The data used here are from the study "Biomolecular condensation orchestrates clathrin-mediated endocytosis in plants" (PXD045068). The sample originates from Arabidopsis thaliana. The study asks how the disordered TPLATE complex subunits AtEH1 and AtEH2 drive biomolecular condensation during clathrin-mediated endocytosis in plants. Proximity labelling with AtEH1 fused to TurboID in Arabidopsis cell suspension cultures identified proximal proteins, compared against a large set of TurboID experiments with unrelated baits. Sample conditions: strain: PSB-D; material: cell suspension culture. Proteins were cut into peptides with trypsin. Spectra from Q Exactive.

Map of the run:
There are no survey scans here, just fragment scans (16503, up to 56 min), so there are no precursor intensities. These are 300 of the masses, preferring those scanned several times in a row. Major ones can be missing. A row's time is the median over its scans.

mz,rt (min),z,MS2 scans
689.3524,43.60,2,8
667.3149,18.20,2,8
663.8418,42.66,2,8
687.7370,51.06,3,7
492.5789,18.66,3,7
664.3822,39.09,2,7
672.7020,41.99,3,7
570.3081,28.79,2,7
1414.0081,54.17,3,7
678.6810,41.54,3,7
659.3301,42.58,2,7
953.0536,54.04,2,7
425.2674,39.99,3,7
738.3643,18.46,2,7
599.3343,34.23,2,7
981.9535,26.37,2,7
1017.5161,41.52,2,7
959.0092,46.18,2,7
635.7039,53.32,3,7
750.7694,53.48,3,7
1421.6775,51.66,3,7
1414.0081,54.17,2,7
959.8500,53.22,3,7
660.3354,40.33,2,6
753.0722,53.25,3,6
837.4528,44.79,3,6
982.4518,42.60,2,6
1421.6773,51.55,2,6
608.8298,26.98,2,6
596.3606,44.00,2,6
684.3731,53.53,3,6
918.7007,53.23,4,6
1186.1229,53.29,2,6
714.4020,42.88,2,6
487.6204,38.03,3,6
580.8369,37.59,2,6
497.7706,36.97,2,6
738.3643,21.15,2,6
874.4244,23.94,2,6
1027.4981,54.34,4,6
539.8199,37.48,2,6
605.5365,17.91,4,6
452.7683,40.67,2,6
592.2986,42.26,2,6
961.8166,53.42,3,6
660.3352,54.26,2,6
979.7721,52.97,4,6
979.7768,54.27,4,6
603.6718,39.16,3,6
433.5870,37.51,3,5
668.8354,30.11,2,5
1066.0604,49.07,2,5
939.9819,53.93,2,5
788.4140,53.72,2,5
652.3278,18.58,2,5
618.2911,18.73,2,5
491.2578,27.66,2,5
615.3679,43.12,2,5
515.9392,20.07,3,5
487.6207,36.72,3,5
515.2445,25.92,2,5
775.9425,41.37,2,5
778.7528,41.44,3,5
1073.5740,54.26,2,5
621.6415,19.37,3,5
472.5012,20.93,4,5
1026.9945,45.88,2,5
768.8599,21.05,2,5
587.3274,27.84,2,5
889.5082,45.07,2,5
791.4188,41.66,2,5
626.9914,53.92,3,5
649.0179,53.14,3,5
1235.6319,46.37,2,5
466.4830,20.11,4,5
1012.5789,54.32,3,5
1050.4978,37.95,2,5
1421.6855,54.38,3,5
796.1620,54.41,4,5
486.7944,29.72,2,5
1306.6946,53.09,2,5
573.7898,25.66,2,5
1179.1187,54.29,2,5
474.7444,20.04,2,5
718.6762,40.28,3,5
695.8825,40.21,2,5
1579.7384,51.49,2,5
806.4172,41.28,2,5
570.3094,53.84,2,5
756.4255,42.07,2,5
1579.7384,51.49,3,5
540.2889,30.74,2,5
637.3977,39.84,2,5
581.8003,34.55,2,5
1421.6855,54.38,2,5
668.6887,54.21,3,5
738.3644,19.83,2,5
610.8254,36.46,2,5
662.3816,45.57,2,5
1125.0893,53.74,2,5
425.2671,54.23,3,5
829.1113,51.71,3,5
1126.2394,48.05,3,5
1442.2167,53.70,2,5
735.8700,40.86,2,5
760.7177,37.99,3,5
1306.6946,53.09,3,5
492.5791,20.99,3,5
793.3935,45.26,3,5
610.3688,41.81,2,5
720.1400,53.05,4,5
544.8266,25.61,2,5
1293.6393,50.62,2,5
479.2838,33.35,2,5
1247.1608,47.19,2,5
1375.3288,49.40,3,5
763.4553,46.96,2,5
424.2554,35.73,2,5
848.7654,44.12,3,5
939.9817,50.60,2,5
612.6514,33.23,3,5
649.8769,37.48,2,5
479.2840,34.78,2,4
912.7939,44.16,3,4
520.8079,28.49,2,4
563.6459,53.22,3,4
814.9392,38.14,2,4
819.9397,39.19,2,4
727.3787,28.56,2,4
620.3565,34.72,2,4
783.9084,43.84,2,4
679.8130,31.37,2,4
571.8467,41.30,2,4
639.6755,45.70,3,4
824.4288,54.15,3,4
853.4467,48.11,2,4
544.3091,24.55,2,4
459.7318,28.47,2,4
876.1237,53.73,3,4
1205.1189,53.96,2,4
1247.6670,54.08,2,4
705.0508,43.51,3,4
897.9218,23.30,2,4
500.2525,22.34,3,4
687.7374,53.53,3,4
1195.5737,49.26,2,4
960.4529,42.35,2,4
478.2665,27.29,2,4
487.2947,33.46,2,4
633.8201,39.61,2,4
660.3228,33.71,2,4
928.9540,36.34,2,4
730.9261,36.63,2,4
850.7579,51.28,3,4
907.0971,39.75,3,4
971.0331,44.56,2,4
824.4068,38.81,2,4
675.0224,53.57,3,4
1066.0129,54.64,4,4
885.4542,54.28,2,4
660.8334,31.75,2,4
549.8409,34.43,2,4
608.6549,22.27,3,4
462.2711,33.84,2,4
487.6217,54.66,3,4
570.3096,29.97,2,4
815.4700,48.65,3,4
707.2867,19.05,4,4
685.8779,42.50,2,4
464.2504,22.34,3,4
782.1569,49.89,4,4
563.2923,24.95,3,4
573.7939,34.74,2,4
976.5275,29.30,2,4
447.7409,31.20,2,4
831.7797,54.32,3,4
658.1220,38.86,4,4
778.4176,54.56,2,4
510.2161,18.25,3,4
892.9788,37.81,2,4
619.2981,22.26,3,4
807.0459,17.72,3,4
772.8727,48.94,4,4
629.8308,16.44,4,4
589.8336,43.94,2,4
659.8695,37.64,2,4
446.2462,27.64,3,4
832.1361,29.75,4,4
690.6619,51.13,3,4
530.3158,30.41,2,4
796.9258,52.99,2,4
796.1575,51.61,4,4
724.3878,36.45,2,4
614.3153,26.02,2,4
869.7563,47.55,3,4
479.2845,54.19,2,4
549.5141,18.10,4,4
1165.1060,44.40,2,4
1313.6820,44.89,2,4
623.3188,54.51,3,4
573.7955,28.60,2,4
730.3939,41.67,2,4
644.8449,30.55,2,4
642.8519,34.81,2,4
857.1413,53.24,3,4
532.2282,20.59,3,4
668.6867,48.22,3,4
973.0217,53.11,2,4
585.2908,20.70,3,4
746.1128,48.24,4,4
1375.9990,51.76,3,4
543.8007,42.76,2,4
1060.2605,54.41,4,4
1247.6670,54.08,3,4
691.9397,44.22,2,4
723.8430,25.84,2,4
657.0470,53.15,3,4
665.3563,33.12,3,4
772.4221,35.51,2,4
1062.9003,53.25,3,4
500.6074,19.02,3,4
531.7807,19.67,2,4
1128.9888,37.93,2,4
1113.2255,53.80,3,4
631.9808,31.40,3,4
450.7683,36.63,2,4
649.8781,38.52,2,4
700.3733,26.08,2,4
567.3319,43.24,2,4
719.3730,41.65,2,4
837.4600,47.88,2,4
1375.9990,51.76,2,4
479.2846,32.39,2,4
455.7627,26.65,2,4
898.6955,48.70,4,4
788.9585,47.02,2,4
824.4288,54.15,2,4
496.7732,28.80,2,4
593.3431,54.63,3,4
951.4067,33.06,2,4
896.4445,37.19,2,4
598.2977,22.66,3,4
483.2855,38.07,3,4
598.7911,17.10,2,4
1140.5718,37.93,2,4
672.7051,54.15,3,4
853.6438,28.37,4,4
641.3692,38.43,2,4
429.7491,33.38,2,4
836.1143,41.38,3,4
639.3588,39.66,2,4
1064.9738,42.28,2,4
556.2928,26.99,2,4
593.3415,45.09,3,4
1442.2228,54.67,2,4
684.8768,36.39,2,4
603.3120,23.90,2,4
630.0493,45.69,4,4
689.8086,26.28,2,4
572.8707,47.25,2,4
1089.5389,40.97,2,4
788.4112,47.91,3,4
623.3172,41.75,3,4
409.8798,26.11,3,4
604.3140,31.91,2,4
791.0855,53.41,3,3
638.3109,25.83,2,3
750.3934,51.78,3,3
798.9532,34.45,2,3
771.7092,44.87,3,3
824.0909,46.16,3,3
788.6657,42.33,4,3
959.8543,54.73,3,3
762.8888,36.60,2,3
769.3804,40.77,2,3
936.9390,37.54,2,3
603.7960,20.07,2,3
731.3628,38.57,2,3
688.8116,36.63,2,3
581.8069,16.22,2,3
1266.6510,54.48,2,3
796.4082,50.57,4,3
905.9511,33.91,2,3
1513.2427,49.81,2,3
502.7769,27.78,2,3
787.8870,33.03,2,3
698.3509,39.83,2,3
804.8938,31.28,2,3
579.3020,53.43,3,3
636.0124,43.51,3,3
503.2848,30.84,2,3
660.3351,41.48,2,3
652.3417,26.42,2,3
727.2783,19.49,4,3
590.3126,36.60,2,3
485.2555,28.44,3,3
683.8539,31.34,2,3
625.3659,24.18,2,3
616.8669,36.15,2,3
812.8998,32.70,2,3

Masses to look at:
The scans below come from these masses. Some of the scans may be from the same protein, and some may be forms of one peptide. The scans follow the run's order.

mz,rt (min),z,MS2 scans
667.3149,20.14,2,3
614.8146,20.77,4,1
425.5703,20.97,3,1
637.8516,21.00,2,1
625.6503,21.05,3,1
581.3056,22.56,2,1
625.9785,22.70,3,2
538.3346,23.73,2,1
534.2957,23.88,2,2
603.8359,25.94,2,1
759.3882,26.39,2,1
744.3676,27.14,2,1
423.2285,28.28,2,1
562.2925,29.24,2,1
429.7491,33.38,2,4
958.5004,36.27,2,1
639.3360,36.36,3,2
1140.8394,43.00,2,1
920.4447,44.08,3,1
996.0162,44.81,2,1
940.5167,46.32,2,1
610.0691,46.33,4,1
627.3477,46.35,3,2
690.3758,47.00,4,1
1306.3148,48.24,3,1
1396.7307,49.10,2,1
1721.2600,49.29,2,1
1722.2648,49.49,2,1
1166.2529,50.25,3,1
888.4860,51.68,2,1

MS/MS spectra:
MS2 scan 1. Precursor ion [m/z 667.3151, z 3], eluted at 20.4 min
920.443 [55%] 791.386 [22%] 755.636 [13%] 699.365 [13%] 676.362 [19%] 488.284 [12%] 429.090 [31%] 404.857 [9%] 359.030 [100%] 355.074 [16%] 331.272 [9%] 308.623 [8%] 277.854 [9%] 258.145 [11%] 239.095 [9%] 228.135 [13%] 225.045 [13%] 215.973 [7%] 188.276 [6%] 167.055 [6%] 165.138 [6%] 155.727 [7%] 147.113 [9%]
Best match: unidentified

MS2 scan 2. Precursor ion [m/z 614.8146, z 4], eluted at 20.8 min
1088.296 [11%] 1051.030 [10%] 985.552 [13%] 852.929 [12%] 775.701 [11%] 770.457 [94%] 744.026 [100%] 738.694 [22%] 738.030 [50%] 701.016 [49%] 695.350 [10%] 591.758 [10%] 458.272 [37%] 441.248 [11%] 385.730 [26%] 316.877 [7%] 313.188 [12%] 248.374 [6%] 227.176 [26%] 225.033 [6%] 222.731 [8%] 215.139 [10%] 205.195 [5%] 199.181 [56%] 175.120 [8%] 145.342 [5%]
Best match: ILETSAHSQTQSSTSQPSKPVSR
Assignment confidence: 90%
From: hypothetical protein (AXX17_At1g03020, A0A178W6X7)
Fragment matches: 175.120 is y1 | 199.181 is a2 | 227.176 is b2 | 313.188 is int(PSK) | 385.730 is y7 2+ | 441.248 is y4-NH3 | 458.272 is y4 | 701.016 is y20 3+ | 744.026 is y21 3+ | 770.457 is y7 | 852.929 is y16 2+ | 985.552 is y9 | 1051.030 is y20 2+

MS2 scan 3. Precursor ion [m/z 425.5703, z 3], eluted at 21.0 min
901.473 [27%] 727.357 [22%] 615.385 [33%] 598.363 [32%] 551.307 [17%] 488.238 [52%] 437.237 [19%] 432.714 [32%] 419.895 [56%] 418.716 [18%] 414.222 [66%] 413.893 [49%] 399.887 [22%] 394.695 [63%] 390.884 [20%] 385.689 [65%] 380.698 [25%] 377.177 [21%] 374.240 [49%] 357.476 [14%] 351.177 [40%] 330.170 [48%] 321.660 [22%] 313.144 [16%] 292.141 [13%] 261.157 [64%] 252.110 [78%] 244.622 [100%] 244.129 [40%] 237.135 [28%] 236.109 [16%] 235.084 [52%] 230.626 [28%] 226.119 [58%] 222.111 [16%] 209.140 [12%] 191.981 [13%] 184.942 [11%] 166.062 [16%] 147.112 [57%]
Best match: NHVHATQLLNK
Assignment confidence: 99%
From: Phosphoglycerate mutase family protein (AN1_LOCUS8082, A0A5S9WYX6)
Fragment matches: 147.112 is y1 | 209.140 is int(HV-CO) | 235.084 is b2-NH3 | 236.109 is b4-NH3 2+ | 237.135 is int(HV) | 244.129 is y2-NH3 | 244.622 is b4 2+ | 252.110 is b2 | 261.157 is y2 | 321.660 is b6-H2O 2+ | 351.177 is b3 | 374.240 is y3 | 385.689 is b7-H2O 2+ | 394.695 is b7 2+ | 419.895 is precursor-NH3 3+ | 488.238 is b4 | 598.363 is y5-NH3 | 615.385 is y5 | 901.473 is b8

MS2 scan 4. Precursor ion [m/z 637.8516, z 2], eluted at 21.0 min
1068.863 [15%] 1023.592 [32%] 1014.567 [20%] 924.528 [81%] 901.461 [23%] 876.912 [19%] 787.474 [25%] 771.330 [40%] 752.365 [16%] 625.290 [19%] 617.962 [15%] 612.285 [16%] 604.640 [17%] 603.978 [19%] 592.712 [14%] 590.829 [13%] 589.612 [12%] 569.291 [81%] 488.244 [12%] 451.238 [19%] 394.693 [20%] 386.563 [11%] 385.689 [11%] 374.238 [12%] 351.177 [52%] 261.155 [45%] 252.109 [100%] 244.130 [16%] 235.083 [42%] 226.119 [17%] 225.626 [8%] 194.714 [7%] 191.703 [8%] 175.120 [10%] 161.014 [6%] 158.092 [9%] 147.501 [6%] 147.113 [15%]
The same neutral mass as scan 3, at another charge and at about the same time. The peaks in common include that scan's b2, b3, b7 2+, b8, y1, y2 and y3.
Best match: NHVHATQLLNK
Assignment confidence: 99%
From: Phosphoglycerate mutase family protein (AN1_LOCUS8082, A0A5S9WYX6)
Fragment matches: 147.113 is y1 | 235.083 is b2-NH3 | 244.130 is y2-NH3 | 252.109 is b2 | 261.155 is y2 | 351.177 is b3 | 374.238 is y3 | 385.689 is b7-H2O 2+ | 394.693 is b7 2+ | 451.238 is b8 2+ | 787.474 is y7 | 901.461 is b8 | 924.528 is y8 | 1023.592 is y9

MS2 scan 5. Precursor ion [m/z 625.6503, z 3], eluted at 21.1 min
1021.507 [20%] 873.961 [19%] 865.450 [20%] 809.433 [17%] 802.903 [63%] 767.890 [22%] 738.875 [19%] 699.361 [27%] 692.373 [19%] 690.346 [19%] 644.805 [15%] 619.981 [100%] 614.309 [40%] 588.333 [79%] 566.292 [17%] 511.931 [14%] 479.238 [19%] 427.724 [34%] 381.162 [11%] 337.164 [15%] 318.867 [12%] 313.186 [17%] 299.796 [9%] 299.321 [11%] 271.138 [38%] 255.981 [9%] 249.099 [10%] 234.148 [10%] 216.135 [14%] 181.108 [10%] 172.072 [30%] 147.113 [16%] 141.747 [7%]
Best match: NGVAHQLSVDHEPSKEK
Assignment confidence: 90%
From: Probable protein phosphatase 2C 58 (At4g28400, Q93YW5)
Fragment matches: 147.113 is y1 | 172.072 is b2 | 216.135 is int(SK) | 271.138 is b3 | 313.186 is int(PSK) | 337.164 is int(AHQ) | 427.724 is y7 2+ | 479.238 is b5 | 588.333 is y5 | 619.981 is precursor-NH3 3+ | 690.346 is y12-NH3 2+ | 699.361 is y6-H2O | 802.903 is y14 2+ | 1021.507 is b10

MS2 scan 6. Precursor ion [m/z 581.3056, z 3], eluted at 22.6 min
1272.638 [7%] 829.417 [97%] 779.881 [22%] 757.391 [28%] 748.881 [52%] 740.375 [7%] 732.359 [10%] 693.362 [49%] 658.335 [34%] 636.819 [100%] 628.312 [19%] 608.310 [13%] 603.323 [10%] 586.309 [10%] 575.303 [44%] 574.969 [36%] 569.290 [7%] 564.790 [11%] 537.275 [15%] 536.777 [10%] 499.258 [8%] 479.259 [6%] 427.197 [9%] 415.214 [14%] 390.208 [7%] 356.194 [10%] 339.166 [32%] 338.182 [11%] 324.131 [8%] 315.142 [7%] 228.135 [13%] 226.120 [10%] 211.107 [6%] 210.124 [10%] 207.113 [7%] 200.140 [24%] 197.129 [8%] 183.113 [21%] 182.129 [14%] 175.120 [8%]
Best match: none found

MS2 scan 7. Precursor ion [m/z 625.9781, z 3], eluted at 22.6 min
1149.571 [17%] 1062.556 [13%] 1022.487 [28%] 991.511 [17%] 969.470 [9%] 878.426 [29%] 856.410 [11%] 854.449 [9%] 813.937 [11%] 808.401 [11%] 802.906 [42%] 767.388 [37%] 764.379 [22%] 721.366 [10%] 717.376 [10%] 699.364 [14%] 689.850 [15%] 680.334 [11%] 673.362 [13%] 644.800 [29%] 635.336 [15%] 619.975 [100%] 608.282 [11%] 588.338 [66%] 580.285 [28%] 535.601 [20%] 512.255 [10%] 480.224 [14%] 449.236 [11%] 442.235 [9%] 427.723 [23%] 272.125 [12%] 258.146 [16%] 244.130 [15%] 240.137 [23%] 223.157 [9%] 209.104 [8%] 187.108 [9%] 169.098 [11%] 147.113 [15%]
Compared with scan 5, this peptide measures about 0.98 Da heavier. Shared peaks include that scan's y1, y5, y7 2+ and y14 2+. Shifted by that mass: that scan's b3 to 272.125, b5 to 480.224, b10 to 1022.487.
Best match: N[+0.9840]GVAHQLSVDHEPSKEK
Assignment confidence: 98%
From: Probable protein phosphatase 2C 58 (At4g28400, Q93YW5)
Fragment matches: 147.113 is y1 | 169.098 is int(SV-H2O) | 187.108 is int(SV) | 209.104 is int(AH) | 244.130 is a3 | 258.146 is y2-H2O | 272.125 is b3 | 427.723 is y7 2+ | 480.224 is b5 | 580.285 is b11 2+ | 588.338 is y5 | 608.282 is b6 | 619.975 is precursor-H2O 3+ | 644.800 is b12 2+ | 689.850 is y12-H2O 2+ | 699.364 is y6-H2O | 717.376 is y6 | 721.366 is b7 | 767.388 is y13 2+ | 802.906 is y14 2+ | 808.401 is b8 | 854.449 is y7 | 856.410 is b16-H2O 2+ | 969.470 is y8 | 1022.487 is b10

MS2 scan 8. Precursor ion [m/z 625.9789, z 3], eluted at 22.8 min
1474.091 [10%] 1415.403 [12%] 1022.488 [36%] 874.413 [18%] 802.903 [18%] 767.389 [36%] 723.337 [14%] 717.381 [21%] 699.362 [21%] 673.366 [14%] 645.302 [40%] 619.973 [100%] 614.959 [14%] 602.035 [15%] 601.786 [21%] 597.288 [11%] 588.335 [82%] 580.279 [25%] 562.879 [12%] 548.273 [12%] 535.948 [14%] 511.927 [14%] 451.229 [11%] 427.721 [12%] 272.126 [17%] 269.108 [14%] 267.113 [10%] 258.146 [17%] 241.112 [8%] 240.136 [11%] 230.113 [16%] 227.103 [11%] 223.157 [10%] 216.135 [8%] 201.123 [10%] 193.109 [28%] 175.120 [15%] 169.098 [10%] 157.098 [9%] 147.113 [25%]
Same precursor as scan 7 and at about the same time. Shared peaks include that scan's b10, b11 2+, y1, y5, y6, y7 2+, y13 2+ and y14 2+.
Best match: N[+0.9840]GVAHQLSVDHEPSKEK
Assignment confidence: 90%
From: Probable protein phosphatase 2C 58 (At4g28400, Q93YW5)
Fragment matches: 147.113 is y1 | 157.098 is int(GV) | 201.123 is int(LS) | 216.135 is int(SK) | 227.103 is int(EP) | 258.146 is y2-H2O | 272.126 is b3 | 427.721 is y7 2+ | 580.279 is b11 2+ | 588.335 is y5 | 619.973 is precursor-H2O 3+ | 699.362 is y6-H2O | 717.381 is y6 | 767.389 is y13 2+ | 802.903 is y14 2+ | 1022.488 is b10

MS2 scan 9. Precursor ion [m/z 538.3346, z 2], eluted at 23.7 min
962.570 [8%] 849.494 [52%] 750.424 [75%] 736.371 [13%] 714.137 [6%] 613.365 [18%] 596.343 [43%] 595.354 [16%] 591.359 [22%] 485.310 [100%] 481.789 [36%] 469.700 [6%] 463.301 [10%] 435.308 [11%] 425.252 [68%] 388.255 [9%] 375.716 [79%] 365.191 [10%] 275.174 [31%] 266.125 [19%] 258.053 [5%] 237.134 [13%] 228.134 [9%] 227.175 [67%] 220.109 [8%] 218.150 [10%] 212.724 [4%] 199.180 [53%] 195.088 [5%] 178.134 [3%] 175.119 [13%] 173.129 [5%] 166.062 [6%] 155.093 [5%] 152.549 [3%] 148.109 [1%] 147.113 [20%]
Best match: LLVHQPIGAK
Assignment confidence: 99%
From: Protein HEAT-INDUCED TAS1 TARGET 4 (HTT4, Q9SU75)
Fragment matches: 147.113 is y1 | 199.180 is a2 | 218.150 is y2 | 227.175 is b2 | 237.134 is int(VH) | 266.125 is int(HQ) | 275.174 is y3 | 365.191 is int(VHQ) | 375.716 is y7 2+ | 388.255 is y4 | 425.252 is y8 2+ | 435.308 is a4 | 463.301 is b4 | 481.789 is y9 2+ | 485.310 is y5 | 591.359 is b5 | 596.343 is y6-NH3 | 613.365 is y6 | 750.424 is y7 | 849.494 is y8 | 962.570 is y9

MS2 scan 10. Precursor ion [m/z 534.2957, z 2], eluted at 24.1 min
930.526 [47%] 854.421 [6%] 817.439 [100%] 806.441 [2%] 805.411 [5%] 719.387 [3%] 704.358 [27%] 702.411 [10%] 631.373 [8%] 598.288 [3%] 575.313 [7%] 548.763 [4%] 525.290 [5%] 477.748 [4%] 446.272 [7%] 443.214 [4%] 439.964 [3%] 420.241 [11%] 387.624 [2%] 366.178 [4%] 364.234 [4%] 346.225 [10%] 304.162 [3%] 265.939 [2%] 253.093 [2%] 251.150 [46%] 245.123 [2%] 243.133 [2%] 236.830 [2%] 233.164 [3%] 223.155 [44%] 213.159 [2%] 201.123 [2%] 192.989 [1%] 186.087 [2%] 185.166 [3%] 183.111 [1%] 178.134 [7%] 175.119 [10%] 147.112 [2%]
Best match: HLIEEAISR
Assignment confidence: 99%
From: Probable protein phosphatase 2C 58 (At4g28400, Q93YW5)
Fragment matches: 175.119 is y1 | 183.111 is int(IS-H2O) | 201.123 is int(IS) | 223.155 is a2 | 243.133 is int(IE) | 245.123 is y2-NH3 | 251.150 is b2 | 346.225 is b3-H2O | 364.234 is b3 | 443.214 is int(IEEA) | 446.272 is y4 | 525.290 is precursor-H2O 2+ | 575.313 is y5 | 704.358 is y6 | 806.441 is b7 | 817.439 is y7 | 930.526 is y8

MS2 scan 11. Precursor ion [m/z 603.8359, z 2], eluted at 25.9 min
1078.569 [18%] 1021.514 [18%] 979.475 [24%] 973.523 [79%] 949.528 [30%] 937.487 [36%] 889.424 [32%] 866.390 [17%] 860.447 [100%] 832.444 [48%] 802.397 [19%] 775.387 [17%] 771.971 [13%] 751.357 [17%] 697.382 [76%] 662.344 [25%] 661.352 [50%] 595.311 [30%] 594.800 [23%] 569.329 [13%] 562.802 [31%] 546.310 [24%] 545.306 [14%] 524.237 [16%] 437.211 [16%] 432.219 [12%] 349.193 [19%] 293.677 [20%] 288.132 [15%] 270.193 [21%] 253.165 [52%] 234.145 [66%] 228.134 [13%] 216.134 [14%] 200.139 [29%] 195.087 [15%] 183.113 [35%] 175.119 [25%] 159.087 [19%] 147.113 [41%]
Best match: IRPMAQYLSK
Assignment confidence: 99%
From: hypothetical protein (AXX17_At1g03020, A0A178W6X7)
Fragment matches: 147.113 is y1 | 216.134 is y2-H2O | 234.145 is y2 | 253.165 is b2-NH3 | 270.193 is b2 | 349.193 is b6 2+ | 569.329 is b5 | 697.382 is b6 | 832.444 is a7 | 860.447 is b7 | 937.487 is y8 | 973.523 is b8

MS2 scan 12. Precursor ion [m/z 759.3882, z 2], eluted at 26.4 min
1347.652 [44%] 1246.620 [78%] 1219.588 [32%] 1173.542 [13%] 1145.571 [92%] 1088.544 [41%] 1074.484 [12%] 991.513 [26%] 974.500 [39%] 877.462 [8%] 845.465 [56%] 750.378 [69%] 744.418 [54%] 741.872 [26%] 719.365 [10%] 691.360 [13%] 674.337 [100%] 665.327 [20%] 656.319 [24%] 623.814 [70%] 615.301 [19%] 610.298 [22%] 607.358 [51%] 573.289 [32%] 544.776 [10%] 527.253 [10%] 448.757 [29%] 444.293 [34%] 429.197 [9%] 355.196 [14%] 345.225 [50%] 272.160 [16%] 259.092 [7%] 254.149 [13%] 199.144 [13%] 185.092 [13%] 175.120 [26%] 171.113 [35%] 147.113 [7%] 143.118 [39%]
Best match: GLTTGNETHYVGLR
Assignment confidence: 99%
From: Protein HEAT-INDUCED TAS1 TARGET 4 (HTT4, Q9SU75)
Fragment matches: 143.118 is a2 | 171.113 is b2 | 175.120 is y1 | 254.149 is b3-H2O | 272.160 is b3 | 345.225 is y3 | 355.196 is b4-H2O | 444.293 is y4 | 527.253 is b6-NH3 | 544.776 is y9 2+ | 573.289 is y10 2+ | 607.358 is y5 | 615.301 is y11-NH3 2+ | 623.814 is y11 2+ | 665.327 is y12-H2O 2+ | 674.337 is y12 2+ | 744.418 is y6 | 750.378 is precursor-H2O 2+ | 845.465 is y7 | 974.500 is y8 | 1074.484 is b10 | 1088.544 is y9 | 1145.571 is y10 | 1173.542 is b11 | 1246.620 is y11 | 1347.652 is y12

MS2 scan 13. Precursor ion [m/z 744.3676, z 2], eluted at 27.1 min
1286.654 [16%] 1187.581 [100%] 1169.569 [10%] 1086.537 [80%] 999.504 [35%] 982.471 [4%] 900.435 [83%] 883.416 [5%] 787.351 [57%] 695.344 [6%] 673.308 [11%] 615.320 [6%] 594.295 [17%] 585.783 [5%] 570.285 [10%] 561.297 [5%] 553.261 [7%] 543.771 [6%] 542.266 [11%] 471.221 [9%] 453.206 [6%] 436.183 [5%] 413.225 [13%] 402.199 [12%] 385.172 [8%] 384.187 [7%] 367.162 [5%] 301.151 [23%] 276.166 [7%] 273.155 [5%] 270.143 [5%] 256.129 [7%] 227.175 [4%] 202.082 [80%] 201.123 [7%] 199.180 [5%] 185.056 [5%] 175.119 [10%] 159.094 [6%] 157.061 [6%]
Best match: SNVTSVINMEHTR
Assignment confidence: 99%
From: Protein arginine N-methyltransferase PRMT10 (AN1_LOCUS532, A0A654E838)
Fragment matches: 175.119 is y1 | 185.056 is b2-NH3 | 201.123 is int(VT) | 202.082 is b2 | 273.155 is a3 | 276.166 is y2 | 301.151 is b3 | 384.187 is b4-H2O | 385.172 is b4-NH3 | 402.199 is b4 | 413.225 is y3 | 471.221 is b5-H2O | 542.266 is y4 | 543.771 is y9 2+ | 570.285 is b6-H2O | 585.783 is y10-NH3 2+ | 594.295 is y10 2+ | 673.308 is y5 | 787.351 is y6 | 883.416 is y7-NH3 | 900.435 is y7 | 982.471 is y8-NH3 | 999.504 is y8 | 1086.537 is y9 | 1169.569 is y10-H2O | 1187.581 is y10 | 1286.654 is y11

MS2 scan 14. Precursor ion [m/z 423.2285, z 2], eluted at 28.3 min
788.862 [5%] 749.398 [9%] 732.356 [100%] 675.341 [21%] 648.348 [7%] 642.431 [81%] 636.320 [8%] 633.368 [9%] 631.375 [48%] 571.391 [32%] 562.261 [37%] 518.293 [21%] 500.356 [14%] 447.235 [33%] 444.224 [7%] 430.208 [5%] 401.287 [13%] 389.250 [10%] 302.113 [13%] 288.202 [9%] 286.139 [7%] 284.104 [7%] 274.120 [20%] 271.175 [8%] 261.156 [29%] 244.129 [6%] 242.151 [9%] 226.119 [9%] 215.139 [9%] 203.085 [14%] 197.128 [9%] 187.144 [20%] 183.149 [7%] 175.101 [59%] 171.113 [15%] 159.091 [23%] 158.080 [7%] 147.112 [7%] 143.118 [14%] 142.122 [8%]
Best match: LGIDWNK
Assignment confidence: 99%
From: Transaldolase (AN1_LOCUS22108, A0A654G0W2)
Fragment matches: 143.118 is a2 | 147.112 is y1 | 159.091 is imm(W) | 171.113 is b2 | 244.129 is y2-NH3 | 261.156 is y2 | 286.139 is int(GID) | 430.208 is y3-NH3 | 447.235 is y3 | 562.261 is y4 | 675.341 is y5

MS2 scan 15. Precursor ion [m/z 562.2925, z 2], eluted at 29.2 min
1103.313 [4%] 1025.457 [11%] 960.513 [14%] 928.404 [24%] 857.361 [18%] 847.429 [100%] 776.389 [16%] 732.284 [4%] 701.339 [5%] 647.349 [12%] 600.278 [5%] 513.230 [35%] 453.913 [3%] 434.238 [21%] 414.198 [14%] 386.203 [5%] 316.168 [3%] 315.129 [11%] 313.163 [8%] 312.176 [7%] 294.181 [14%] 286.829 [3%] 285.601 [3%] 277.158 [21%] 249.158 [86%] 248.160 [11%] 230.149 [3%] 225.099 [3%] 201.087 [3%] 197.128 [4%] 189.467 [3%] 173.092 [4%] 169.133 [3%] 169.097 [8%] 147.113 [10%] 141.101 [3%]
Best match: YLAENVWTK
Assignment confidence: 99%
From: Protein HEAT-INDUCED TAS1 TARGET 4 (HTT4, Q9SU75)
Fragment matches: 147.113 is y1 | 173.092 is int(AE-CO) | 201.087 is int(AE) | 230.149 is y2-H2O | 248.160 is y2 | 249.158 is a2 | 277.158 is b2 | 315.129 is int(AEN) | 414.198 is int(AENV) | 434.238 is y3 | 647.349 is y5 | 776.389 is y6 | 847.429 is y7 | 960.513 is y8

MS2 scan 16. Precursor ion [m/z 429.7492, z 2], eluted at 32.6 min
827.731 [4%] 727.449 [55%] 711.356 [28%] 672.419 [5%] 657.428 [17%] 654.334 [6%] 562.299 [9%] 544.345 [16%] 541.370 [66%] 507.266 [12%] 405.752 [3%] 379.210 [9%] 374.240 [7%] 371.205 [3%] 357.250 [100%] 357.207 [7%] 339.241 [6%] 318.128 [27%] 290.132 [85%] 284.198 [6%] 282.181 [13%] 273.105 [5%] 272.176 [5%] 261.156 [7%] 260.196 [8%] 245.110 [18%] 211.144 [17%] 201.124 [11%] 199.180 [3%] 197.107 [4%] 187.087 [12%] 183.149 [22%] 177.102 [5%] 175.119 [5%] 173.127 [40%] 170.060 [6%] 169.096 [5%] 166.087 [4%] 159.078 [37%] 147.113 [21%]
Best match: MWLAPIK
Assignment confidence: 98%
From: Protein arginine N-methyltransferase PRMT10 (AN1_LOCUS532, A0A654E838)
Fragment matches: 147.113 is y1 | 169.096 is int(AP) | 183.149 is int(PI-CO) | 211.144 is int(PI) | 260.196 is y2 | 282.181 is int(LAP) | 290.132 is a2 | 318.128 is b2 | 339.241 is y3-H2O | 357.250 is y3 | 371.205 is int(WLA) | 541.370 is y5 | 727.449 is y6

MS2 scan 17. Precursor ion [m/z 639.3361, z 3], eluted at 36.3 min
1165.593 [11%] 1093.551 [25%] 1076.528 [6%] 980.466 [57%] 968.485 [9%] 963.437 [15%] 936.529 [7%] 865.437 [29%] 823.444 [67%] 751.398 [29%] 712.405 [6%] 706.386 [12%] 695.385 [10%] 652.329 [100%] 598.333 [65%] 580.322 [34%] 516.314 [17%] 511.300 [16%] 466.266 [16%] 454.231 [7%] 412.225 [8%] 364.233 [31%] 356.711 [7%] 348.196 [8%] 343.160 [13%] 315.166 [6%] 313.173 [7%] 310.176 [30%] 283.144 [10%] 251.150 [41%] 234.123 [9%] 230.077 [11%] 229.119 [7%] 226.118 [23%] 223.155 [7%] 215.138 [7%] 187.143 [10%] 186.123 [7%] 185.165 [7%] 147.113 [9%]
Best match: LHLFSPQIDNVGEGVYK
Assignment confidence: 99%
From: Protein HEAT-INDUCED TAS1 TARGET 4 (HTT4, Q9SU75)
Fragment matches: 147.113 is y1 | 223.155 is a2 | 226.118 is int(PQ) | 229.119 is int(ID) | 230.077 is int(DN) | 251.150 is b2 | 310.176 is y2 | 343.160 is int(IDN) | 348.196 is b6 2+ | 364.233 is b3 | 412.225 is b7 2+ | 454.231 is int(PQID) | 466.266 is y4 | 511.300 is b4 | 580.322 is b5-H2O | 598.333 is b5 | 652.329 is y6 | 695.385 is b6 | 751.398 is y7 | 823.444 is b7 | 865.437 is y8 | 936.529 is b8 | 963.437 is y9-NH3 | 980.466 is y9 | 1076.528 is y10-NH3 | 1093.551 is y10 | 1165.593 is b10

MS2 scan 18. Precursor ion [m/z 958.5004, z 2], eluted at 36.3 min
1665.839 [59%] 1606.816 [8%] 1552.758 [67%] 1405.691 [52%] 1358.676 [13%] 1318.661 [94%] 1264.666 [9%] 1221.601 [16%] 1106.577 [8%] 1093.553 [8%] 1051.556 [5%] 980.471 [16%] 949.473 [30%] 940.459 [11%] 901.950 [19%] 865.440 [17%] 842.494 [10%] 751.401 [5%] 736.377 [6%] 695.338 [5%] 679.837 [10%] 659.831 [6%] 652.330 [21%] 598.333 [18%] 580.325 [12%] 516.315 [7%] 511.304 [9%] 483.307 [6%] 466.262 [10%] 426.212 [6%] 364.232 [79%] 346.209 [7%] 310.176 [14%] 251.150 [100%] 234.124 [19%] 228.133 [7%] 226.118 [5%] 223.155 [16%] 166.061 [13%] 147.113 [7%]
The same neutral mass as scan 17, at another charge and at about the same time. Recurring here: that scan's y1, y2, y4, y6, y7, y8, y9 and y10.
Best match: LHLFSPQIDNVGEGVYK
Assignment confidence: 99%
From: Protein HEAT-INDUCED TAS1 TARGET 4 (HTT4, Q9SU75)
Fragment matches: 147.113 is y1 | 223.155 is a2 | 226.118 is int(PQ) | 251.150 is b2 | 310.176 is y2 | 364.232 is b3 | 466.262 is y4 | 483.307 is a4 | 511.304 is b4 | 580.325 is b5-H2O | 598.333 is b5 | 652.330 is y6 | 659.831 is y12 2+ | 751.401 is y7 | 865.440 is y8 | 901.950 is y16 2+ | 980.471 is y9 | 1051.556 is b9 | 1093.553 is y10 | 1221.601 is y11 | 1264.666 is b11 | 1318.661 is y12 | 1405.691 is y13 | 1552.758 is y14 | 1606.816 is b15 | 1665.839 is y15

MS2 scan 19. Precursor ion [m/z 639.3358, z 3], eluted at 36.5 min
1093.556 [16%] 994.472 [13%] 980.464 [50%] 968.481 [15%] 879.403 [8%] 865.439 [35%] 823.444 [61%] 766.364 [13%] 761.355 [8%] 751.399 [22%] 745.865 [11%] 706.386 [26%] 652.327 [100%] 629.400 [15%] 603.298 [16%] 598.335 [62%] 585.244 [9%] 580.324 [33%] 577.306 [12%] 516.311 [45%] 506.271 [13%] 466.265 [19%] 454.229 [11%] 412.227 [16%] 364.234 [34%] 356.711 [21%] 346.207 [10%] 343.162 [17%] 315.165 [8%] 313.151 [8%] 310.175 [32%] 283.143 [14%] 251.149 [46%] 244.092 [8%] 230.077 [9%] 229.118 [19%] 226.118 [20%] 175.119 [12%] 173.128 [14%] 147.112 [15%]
The same neutral mass as scan 18, in a different charge state and at about the same time. The peaks in common include scan 18's y1, y2, y4, y6, y7, y8, y9 and y10.
Best match: LHLFSPQIDNVGEGVYK
Assignment confidence: 99%
From: Protein HEAT-INDUCED TAS1 TARGET 4 (HTT4, Q9SU75)
Fragment matches: 147.112 is y1 | 226.118 is int(PQ) | 229.118 is int(ID) | 230.077 is int(DN) | 244.092 is int(GEG) | 251.149 is b2 | 310.175 is y2 | 313.151 is int(SPQ) | 343.162 is int(IDN) | 364.234 is b3 | 412.227 is b7 2+ | 454.229 is int(PQID) | 466.265 is y4 | 580.324 is b5-H2O | 598.335 is b5 | 652.327 is y6 | 745.865 is b14-NH3 2+ | 751.399 is y7 | 823.444 is b7 | 865.439 is y8 | 980.464 is y9 | 1093.556 is y10

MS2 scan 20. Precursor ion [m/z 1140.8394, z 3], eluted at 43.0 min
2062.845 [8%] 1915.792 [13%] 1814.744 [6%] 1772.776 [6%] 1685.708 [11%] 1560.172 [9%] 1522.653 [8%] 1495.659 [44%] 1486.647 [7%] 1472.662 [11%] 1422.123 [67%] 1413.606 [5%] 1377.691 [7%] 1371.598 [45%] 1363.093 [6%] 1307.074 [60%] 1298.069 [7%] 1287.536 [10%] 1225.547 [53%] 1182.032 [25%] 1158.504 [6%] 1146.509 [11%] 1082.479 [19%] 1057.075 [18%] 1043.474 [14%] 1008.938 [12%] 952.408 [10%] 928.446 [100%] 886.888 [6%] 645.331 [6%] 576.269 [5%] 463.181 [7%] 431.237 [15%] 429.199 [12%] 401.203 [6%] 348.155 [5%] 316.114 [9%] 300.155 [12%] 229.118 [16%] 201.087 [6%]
Best match: LDAEFTEYSAQFLMDNAGKEDDPGEVDQQR via the M+2 peak
Assignment confidence: 99%
From: Protein HEAT-INDUCED TAS1 TARGET 4 (HTT4, Q9SU75)
Fragment matches: 201.087 is int(AE) | 229.118 is b2 | 300.155 is b3 | 316.114 is int(DAE) | 348.155 is int(AEF) | 401.203 is a4 | 429.199 is b4 | 431.237 is y3 | 463.181 is int(DAEF) | 576.269 is b5 | 645.331 is y5 | 886.888 is y16 2+ | 928.446 is y8 | 952.408 is y17 2+ | 1008.938 is y18 2+ | 1043.474 is y9 | 1082.479 is y19 2+ | 1146.509 is y20 2+ | 1158.504 is y10 | 1182.032 is y21 2+ | 1225.547 is y22 2+ | 1287.536 is y11 | 1298.069 is y23-H2O 2+ | 1307.074 is y23 2+ | 1363.093 is y24-NH3 2+ | 1371.598 is y24 2+ | 1413.606 is y25-NH3 2+ | 1422.123 is y25 2+ | 1472.662 is y13 | 1486.647 is y26-H2O 2+ | 1495.659 is y26 2+ | 1560.172 is y27 2+ | 1772.776 is y16

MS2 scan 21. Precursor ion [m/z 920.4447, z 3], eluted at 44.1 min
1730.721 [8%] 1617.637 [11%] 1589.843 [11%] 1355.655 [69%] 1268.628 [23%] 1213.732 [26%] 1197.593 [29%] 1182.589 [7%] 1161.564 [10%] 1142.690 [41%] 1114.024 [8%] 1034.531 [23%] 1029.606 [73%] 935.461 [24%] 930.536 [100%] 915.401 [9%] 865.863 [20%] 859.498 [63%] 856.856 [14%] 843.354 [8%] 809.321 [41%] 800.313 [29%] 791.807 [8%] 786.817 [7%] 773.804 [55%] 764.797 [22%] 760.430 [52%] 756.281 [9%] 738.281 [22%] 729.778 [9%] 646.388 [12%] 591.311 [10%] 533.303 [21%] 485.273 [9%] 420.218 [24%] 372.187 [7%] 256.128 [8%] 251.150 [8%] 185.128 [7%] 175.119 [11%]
Best match: ASDEQEDYHASQNAALVAVNLISSAR
Assignment confidence: 90%
From: Protein HEAT-INDUCED TAS1 TARGET 4 (HTT4, Q9SU75)
Fragment matches: 175.119 is y1 | 420.218 is y4 | 533.303 is y5 | 646.388 is y6 | 729.778 is b13-NH3 2+ | 738.281 is b13 2+ | 760.430 is y7 | 764.797 is b14-H2O 2+ | 773.804 is b14 2+ | 800.313 is b15-H2O 2+ | 809.321 is b15 2+ | 856.856 is b16-H2O 2+ | 859.498 is y8 | 865.863 is b16 2+ | 915.401 is b17 2+ | 930.536 is y9 | 1029.606 is y10 | 1114.024 is b21 2+ | 1142.690 is y11 | 1213.732 is y12 | 1617.637 is b15 | 1730.721 is b16
Apparently also in the isolation window: IASNVSAYVNMVSDTLR/2 at m/z 920.47, with 185.128 is b2 | 485.273 is b5 | 591.311 is y5 | 935.461 is y8 | 1034.531 is y9 | 1197.593 is y10 | 1268.628 is y11 | 1355.655 is y12

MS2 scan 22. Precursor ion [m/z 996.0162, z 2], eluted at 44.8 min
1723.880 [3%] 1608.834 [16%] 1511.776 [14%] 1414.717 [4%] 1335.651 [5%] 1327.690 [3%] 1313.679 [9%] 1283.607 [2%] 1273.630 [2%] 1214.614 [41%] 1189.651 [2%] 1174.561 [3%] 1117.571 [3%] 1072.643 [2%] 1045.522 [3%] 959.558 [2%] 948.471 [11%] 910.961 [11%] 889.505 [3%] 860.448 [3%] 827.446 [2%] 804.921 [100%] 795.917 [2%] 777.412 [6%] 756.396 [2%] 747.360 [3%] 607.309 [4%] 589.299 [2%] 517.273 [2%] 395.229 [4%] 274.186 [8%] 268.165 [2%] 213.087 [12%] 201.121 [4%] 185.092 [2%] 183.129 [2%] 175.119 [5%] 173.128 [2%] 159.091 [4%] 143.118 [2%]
Best match: GLPDPPSLPAWLTEQDVR
Assignment confidence: 99%
From: soluble epoxide hydrolase (At4g02340, A0A178V3C7)
Fragment matches: 143.118 is a2 | 159.091 is imm(W) | 173.128 is int(SL-CO) | 175.119 is y1 | 185.092 is int(PS) | 201.121 is int(SL) | 213.087 is int(PD) | 268.165 is b3 | 274.186 is y2 | 395.229 is int(PPSL) | 517.273 is y4 | 607.309 is int(PDPPSL) | 747.360 is y6 | 756.396 is y13 2+ | 777.412 is b8 | 795.917 is y14-H2O 2+ | 804.921 is y14 2+ | 860.448 is y7 | 910.961 is y16 2+ | 1117.571 is y9 | 1214.614 is y10 | 1327.690 is y11 | 1511.776 is y13 | 1608.834 is y14

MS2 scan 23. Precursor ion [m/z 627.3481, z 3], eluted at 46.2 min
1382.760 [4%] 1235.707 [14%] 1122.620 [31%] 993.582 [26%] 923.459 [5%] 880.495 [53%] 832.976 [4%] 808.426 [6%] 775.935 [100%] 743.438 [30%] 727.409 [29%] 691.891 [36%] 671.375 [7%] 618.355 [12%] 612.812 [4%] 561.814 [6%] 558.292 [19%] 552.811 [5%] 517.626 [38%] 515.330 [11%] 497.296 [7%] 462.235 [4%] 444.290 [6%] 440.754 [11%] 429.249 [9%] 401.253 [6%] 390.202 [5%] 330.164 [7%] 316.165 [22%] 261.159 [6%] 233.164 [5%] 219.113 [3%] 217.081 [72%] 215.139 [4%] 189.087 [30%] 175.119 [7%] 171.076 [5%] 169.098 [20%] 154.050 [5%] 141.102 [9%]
Best match: SEIPAFLEIHDIAGLVR
Assignment confidence: 99%
From: Obg-like ATPase 1 (YchF1, Q9SA73)
Fragment matches: 141.102 is int(PA-CO) | 169.098 is int(PA) | 175.119 is y1 | 189.087 is a2 | 217.081 is b2 | 219.113 is int(AF) | 233.164 is int(FL-CO) | 261.159 is int(FL) | 316.165 is int(PAF) | 330.164 is b3 | 390.202 is int(FLE) | 429.249 is int(IPAF) | 440.754 is y8 2+ | 444.290 is y4 | 497.296 is y9 2+ | 515.330 is y5 | 517.626 is y14 3+ | 552.811 is y10-H2O 2+ | 558.292 is int(PAFLE) | 561.814 is y10 2+ | 618.355 is y11 2+ | 671.375 is int(PAFLEI) | 691.891 is y12 2+ | 727.409 is y13 2+ | 743.438 is y7 | 775.935 is y14 2+ | 880.495 is y8 | 993.582 is y9 | 1122.620 is y10 | 1235.707 is y11 | 1382.760 is y12

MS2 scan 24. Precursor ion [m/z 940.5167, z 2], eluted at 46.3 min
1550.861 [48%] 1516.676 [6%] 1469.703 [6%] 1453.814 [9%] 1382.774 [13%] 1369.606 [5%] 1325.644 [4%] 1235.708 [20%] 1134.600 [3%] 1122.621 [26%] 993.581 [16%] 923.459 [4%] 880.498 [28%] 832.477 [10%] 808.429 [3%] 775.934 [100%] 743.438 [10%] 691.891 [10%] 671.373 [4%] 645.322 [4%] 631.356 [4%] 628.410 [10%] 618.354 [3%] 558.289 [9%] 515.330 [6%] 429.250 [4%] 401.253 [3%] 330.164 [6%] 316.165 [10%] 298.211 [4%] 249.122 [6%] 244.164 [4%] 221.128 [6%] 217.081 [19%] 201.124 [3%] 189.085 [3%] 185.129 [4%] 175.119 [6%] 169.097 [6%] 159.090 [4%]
The same neutral mass as scan 23, at another charge and at about the same time. The peaks in common include scan 23's y8, y9, y10, y11, y11 2+, y12, y12 2+ and y14 2+.
Best match: SEIPAFLEIHDIAGLVR
Assignment confidence: 99%
From: Obg-like ATPase 1 (YchF1, Q9SA73)
Fragment matches: 169.097 is int(PA) | 175.119 is y1 | 185.129 is int(IA) | 189.085 is a2 | 217.081 is b2 | 316.165 is int(PAF) | 330.164 is b3 | 429.250 is int(IPAF) | 515.330 is y5 | 558.289 is int(PAFLE) | 618.354 is y11 2+ | 628.410 is y6 | 645.322 is b6 | 671.373 is int(PAFLEI) | 691.891 is y12 2+ | 743.438 is y7 | 775.934 is y14 2+ | 832.477 is y15 2+ | 880.498 is y8 | 993.581 is y9 | 1122.621 is y10 | 1235.708 is y11 | 1382.774 is y12 | 1453.814 is y13 | 1550.861 is y14

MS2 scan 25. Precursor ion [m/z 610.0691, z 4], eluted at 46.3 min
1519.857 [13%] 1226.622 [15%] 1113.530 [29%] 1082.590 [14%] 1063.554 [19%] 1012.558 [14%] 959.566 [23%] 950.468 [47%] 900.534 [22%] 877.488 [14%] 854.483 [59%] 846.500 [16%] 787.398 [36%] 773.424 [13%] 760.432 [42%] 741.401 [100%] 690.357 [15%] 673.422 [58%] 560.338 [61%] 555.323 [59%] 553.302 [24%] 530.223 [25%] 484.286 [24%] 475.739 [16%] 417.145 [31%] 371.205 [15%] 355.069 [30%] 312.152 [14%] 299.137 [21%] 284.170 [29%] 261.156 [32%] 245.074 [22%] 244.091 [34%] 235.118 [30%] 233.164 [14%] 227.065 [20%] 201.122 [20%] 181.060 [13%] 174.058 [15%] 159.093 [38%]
Best match: EDLYYPHPLVQDILWASLHK
Assignment confidence: 90%
From: Cycloartenol synthase (CAS1, P38605)
Fragment matches: 159.093 is imm(W) | 227.065 is b2-H2O | 245.074 is b2 | 284.170 is y2 | 371.205 is y6 2+ | 484.286 is y4 | 555.323 is y5 | 741.401 is y6 | 760.432 is y13 2+ | 854.483 is y7 | 877.488 is y15 2+ | 1082.590 is y9 | 1519.857 is y13

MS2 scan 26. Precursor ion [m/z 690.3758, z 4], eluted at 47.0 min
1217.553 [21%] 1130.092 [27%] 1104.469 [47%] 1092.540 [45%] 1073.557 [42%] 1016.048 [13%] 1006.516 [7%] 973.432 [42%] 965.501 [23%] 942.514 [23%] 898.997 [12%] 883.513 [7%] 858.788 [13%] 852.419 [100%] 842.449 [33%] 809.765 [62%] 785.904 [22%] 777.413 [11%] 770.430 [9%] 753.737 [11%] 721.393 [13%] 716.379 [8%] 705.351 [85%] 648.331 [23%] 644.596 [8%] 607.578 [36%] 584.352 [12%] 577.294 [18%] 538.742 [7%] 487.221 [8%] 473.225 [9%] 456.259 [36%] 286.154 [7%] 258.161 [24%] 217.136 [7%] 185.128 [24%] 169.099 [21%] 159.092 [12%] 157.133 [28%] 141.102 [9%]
Best match: ALFPAIDFSIIETDKDVLWKPSPR
Assignment confidence: 99%
From: Phosphoglycerate mutase family protein (AN1_LOCUS8082, A0A5S9WYX6)
Fragment matches: 157.133 is a2 | 159.092 is imm(W) | 185.128 is b2 | 456.259 is y4 | 584.352 is y5 | 607.578 is y21 4+ | 721.393 is y12 2+ | 753.737 is y19 3+ | 770.430 is y6 | 777.413 is y20 3+ | 785.904 is y13 2+ | 809.765 is y21 3+ | 842.449 is y14 2+ | 858.788 is y22 3+ | 883.513 is y7 | 898.997 is y15 2+ | 942.514 is y16 2+ | 1016.048 is y17 2+ | 1073.557 is y18 2+ | 1130.092 is y19 2+
Apparently also in the isolation window: TWHGGFVGMMIFGASEVSR/3 at m/z 690.33, with 577.294 is y5 | 648.331 is y6 | 705.351 is y7 | 852.419 is y8 | 965.501 is y9 | 973.432 is b9 | 1104.469 is b10 | 1217.553 is b11

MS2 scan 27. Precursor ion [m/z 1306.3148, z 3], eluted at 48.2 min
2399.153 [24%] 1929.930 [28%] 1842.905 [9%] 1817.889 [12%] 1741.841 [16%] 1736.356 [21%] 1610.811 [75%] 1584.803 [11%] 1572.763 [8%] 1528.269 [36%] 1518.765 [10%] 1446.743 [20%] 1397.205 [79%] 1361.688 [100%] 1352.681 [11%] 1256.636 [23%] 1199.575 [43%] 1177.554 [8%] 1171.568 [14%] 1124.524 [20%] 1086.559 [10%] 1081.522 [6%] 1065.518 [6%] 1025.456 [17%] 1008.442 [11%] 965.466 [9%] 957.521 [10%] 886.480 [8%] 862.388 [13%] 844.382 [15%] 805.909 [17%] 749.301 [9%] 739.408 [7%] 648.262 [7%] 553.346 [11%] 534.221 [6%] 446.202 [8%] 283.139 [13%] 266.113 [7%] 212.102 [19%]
Best match: NPAYSDTLYVAPLIGPDTVSTMPDQALEAFADHGIVK
Assignment confidence: 99%
From: Transaldolase (AN1_LOCUS22108, A0A654G0W2)
Fragment matches: 212.102 is b2 | 266.113 is b3-NH3 | 283.139 is b3 | 446.202 is b4 | 534.221 is int(PAYSD) | 553.346 is y5 | 648.262 is b6 | 739.408 is y7 | 749.301 is b7 | 805.909 is y15 2+ | 844.382 is b8-H2O | 862.388 is b8 | 886.480 is y8 | 957.521 is y9 | 965.466 is y18 2+ | 1008.442 is b9-NH3 | 1025.456 is b9 | 1065.518 is y20 2+ | 1086.559 is y10 | 1124.524 is b10 | 1171.568 is y22 2+ | 1177.554 is b11-H2O | 1256.636 is y24 2+ | 1352.681 is y26-H2O 2+ | 1361.688 is y26 2+ | 1397.205 is y27 2+ | 1446.743 is y28 2+ | 1518.765 is b14 | 1528.269 is y29 2+ | 1584.803 is y30 2+ | 1610.811 is y15 | 1736.356 is y33 2+ | 1741.841 is y16 | 1817.889 is y34 2+ | 1842.905 is y17 | 1929.930 is y18 | 2399.153 is y23

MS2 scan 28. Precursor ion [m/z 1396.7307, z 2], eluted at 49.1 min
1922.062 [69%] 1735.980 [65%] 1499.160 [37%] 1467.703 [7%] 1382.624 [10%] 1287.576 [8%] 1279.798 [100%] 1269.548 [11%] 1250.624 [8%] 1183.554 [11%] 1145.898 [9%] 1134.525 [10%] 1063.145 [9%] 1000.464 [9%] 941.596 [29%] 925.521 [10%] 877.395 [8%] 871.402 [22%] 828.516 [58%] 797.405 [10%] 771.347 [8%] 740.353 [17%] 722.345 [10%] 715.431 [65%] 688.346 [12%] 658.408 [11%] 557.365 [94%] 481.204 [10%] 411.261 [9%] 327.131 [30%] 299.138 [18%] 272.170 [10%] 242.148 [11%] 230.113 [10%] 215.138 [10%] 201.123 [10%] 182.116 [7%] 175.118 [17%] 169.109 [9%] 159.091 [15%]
Best match: YYIQTAMWNDLNPLQIIGTPTIVK
Assignment confidence: 90%
From: Protein arginine N-methyltransferase PRMT10 (AN1_LOCUS532, A0A654E838)
Fragment matches: 159.091 is imm(W) | 215.138 is int(TI) | 230.113 is int(QT) | 242.148 is int(IQ) | 299.138 is a2 | 327.131 is b2 | 557.365 is y5 | 658.408 is y6 | 715.431 is y7 | 722.345 is b6-H2O | 740.353 is b6 | 828.516 is y8 | 871.402 is b7 | 941.596 is y9 | 1279.798 is y12 | 1735.980 is y16 | 1922.062 is y17

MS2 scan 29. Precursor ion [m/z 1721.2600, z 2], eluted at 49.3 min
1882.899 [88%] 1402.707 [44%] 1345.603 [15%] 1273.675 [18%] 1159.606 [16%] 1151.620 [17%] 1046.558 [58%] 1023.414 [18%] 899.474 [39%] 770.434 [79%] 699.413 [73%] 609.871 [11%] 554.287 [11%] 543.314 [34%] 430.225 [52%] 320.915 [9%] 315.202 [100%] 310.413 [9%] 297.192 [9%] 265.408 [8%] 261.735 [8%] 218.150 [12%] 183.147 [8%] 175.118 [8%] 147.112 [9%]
Best match: IMFSDWENGYNAMTDTYENLFEAGVIDPAK
Assignment confidence: 90%
From: Chaperonin 60 subunit alpha 1, chloroplastic (CPN60A1, P21238)
Fragment matches: 147.112 is y1 | 218.150 is y2 | 297.192 is y3-H2O | 315.202 is y3 | 430.225 is y4 | 543.314 is y5 | 699.413 is y7 | 770.434 is y8 | 899.474 is y9 | 1023.414 is b8 | 1046.558 is y10 | 1273.675 is y12 | 1402.707 is y13 | 1882.899 is y17

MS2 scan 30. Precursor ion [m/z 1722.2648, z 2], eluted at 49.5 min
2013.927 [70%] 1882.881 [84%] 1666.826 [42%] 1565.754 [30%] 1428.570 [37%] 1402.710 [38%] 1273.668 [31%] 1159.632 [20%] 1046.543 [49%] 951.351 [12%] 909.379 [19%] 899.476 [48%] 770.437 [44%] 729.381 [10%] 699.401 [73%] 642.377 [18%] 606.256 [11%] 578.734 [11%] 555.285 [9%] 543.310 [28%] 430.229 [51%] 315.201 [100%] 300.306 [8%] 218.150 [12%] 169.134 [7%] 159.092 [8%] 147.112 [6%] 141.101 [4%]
Best match: IMFSDWENGYNAMTDTYENLFEAGVIDPAK via the M+2 peak
Assignment confidence: 60%
Alternatives: IMFSDWEN[+0.9840]GYNAMTDTYENLFEAGVIDPAK via the M+1 peak (30%)
From: Chaperonin 60 subunit alpha 1, chloroplastic (CPN60A1, P21238)
Fragment matches for the leading candidate: 147.112 is y1 | 159.092 is imm(W) | 218.150 is y2 | 315.201 is y3 | 430.229 is y4 | 543.310 is y5 | 642.377 is y6 | 699.401 is y7 | 770.437 is y8 | 899.476 is y9 | 909.379 is b7 | 1046.543 is y10 | 1159.632 is y11 | 1273.668 is y12 | 1402.710 is y13 | 1428.570 is b12 | 1565.754 is y14 | 1666.826 is y15 | 1882.881 is y17 | 2013.927 is y18

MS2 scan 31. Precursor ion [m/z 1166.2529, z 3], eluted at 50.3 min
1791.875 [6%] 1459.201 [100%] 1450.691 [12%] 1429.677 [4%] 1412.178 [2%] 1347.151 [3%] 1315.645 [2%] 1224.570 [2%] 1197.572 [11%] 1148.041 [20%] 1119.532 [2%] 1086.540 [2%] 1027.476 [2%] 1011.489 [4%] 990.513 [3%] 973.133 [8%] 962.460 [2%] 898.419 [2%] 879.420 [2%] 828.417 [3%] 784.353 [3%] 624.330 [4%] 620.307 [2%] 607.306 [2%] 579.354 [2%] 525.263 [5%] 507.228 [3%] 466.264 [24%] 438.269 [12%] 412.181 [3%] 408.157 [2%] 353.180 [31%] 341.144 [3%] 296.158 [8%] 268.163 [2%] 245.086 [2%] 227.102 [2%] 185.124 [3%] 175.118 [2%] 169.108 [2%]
Best match: [-17.0265]-QAIGLLPENALVGFVSFGTQAHVHELGFSEMSK
Assignment confidence: 90%
From: Protein transport protein SEC23 F (SEC23F, Q8VXX0) (or a close relative)
Fragment matches: 268.163 is a3 | 296.158 is b3 | 341.144 is int(PEN) | 353.180 is b4 | 412.181 is int(PENA) | 438.269 is a5 | 466.264 is b5 | 525.263 is int(PENAL) | 579.354 is b6 | 624.330 is int(PENALV) | 879.420 is y16 2+ | 898.419 is y8 | 990.513 is b10 | 1027.476 is y9 | 1119.532 is y20 2+ | 1148.041 is y21 2+ | 1197.572 is y22 2+ | 1450.691 is y27-H2O 2+

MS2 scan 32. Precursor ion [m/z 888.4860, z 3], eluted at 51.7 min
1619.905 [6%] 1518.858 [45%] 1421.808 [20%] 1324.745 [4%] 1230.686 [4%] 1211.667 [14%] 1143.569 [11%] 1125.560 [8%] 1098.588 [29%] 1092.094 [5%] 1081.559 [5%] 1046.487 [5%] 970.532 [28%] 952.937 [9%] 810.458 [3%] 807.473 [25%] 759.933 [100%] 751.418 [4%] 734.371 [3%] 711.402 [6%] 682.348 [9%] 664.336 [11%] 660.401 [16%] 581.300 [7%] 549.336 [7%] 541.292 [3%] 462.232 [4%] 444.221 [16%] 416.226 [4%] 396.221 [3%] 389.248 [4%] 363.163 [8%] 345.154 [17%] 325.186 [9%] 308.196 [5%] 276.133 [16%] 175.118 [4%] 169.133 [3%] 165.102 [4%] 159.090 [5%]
Best match: not identified
Part of the spectrum fits: FQSVPVQAGQTPPLLQYFGTLLTR/3 at m/z 887.82, with 175.118 is y1 | 276.133 is b2 | 363.163 is b3 | 389.248 is y3 | 462.232 is b4 | 660.401 is y6 | 807.473 is y7 | 970.532 is y8 | 1098.588 is y9 | 1421.808 is y12 | 1518.858 is y13

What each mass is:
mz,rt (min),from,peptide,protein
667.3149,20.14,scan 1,unknown,-
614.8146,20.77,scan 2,ILETSAHSQTQSSTSQPSKPVSR,hypothetical protein (A0A178W6X7)
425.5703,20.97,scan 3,NHVHATQLLNK,Phosphoglycerate mutase family protein (A0A5S9WYX6)
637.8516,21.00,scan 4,NHVHATQLLNK,Phosphoglycerate mutase family protein (A0A5S9WYX6)
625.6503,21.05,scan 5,NGVAHQLSVDHEPSKEK,At4g28400
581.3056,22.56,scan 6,unknown,-
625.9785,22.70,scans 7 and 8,N[+0.9840]GVAHQLSVDHEPSKEK,At4g28400
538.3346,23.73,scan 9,LLVHQPIGAK,HTT4
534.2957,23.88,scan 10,HLIEEAISR,At4g28400
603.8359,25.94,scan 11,IRPMAQYLSK,hypothetical protein (A0A178W6X7)
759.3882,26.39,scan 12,GLTTGNETHYVGLR,HTT4
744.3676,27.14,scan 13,SNVTSVINMEHTR,Protein arginine N-methyltransferase PRMT10 (A0A654E838)
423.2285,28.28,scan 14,LGIDWNK,Transaldolase (A0A654G0W2)
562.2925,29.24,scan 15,YLAENVWTK,HTT4
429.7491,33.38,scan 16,MWLAPIK,Protein arginine N-methyltransferase PRMT10 (A0A654E838)
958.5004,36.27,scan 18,LHLFSPQIDNVGEGVYK,HTT4
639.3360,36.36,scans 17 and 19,LHLFSPQIDNVGEGVYK,HTT4
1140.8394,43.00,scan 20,LDAEFTEYSAQFLMDNAGKEDDPGEVDQQR via the M+2 peak,HTT4
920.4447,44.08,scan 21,ASDEQEDYHASQNAALVAVNLISSAR,HTT4
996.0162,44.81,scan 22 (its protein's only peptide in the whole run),GLPDPPSLPAWLTEQDVR,soluble epoxide hydrolase (A0A178V3C7) (rests on one peptide)
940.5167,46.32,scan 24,SEIPAFLEIHDIAGLVR,YchF1
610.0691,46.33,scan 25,EDLYYPHPLVQDILWASLHK,CAS1
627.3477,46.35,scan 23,SEIPAFLEIHDIAGLVR,YchF1
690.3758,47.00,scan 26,ALFPAIDFSIIETDKDVLWKPSPR,Phosphoglycerate mutase family protein (A0A5S9WYX6)
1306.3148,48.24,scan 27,NPAYSDTLYVAPLIGPDTVSTMPDQALEAFADHGIVK,Transaldolase (A0A654G0W2)
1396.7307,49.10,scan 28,YYIQTAMWNDLNPLQIIGTPTIVK,Protein arginine N-methyltransferase PRMT10 (A0A654E838)
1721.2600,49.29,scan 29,IMFSDWENGYNAMTDTYENLFEAGVIDPAK,CPN60A1
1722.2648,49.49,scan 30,IMFSDWENGYNAMTDTYENLFEAGVIDPAK via the M+2 peak (uncertain),CPN60A1
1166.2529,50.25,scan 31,[-17.0265]-QAIGLLPENALVGFVSFGTQAHVHELGFSEMSK,SEC23F (or a close relative)
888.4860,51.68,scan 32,unknown,-

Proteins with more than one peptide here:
- Scans 2 and 11: 2 peptides of hypothetical protein (AXX17_At1g03020, A0A178W6X7). These scans cover residues 296-305 and 363-385 of its 391 residues.
- Scans 3, 4 and 26: 2 peptides of Phosphoglycerate mutase family protein (AN1_LOCUS8082, A0A5S9WYX6). These scans cover residues 61-71 and 152-175 of its 271 residues.
- Scans 5, 7, 8 and 10: 2 peptides of Probable protein phosphatase 2C 58 (At4g28400, Q93YW5). These scans cover residues 156-172 and 261-269 of its 283 residues.
- Scans 9, 12, 15, 17, 18, 19, 20 and 21: 6 peptides of Protein HEAT-INDUCED TAS1 TARGET 4 (HTT4, Q9SU75). These scans cover residues 23-48, 53-82, 93-101 and 173-213 of its 280 residues.
- Scans 13, 16 and 28: 3 peptides of Protein arginine N-methyltransferase PRMT10 (AN1_LOCUS532, A0A654E838). These scans cover residues 179-185, 232-255 and 272-284 of its 383 residues.
- Scans 14 and 27: 2 peptides of Transaldolase (AN1_LOCUS22108, A0A654G0W2). These scans cover residues 340-376 and 396-402 of its 438 residues.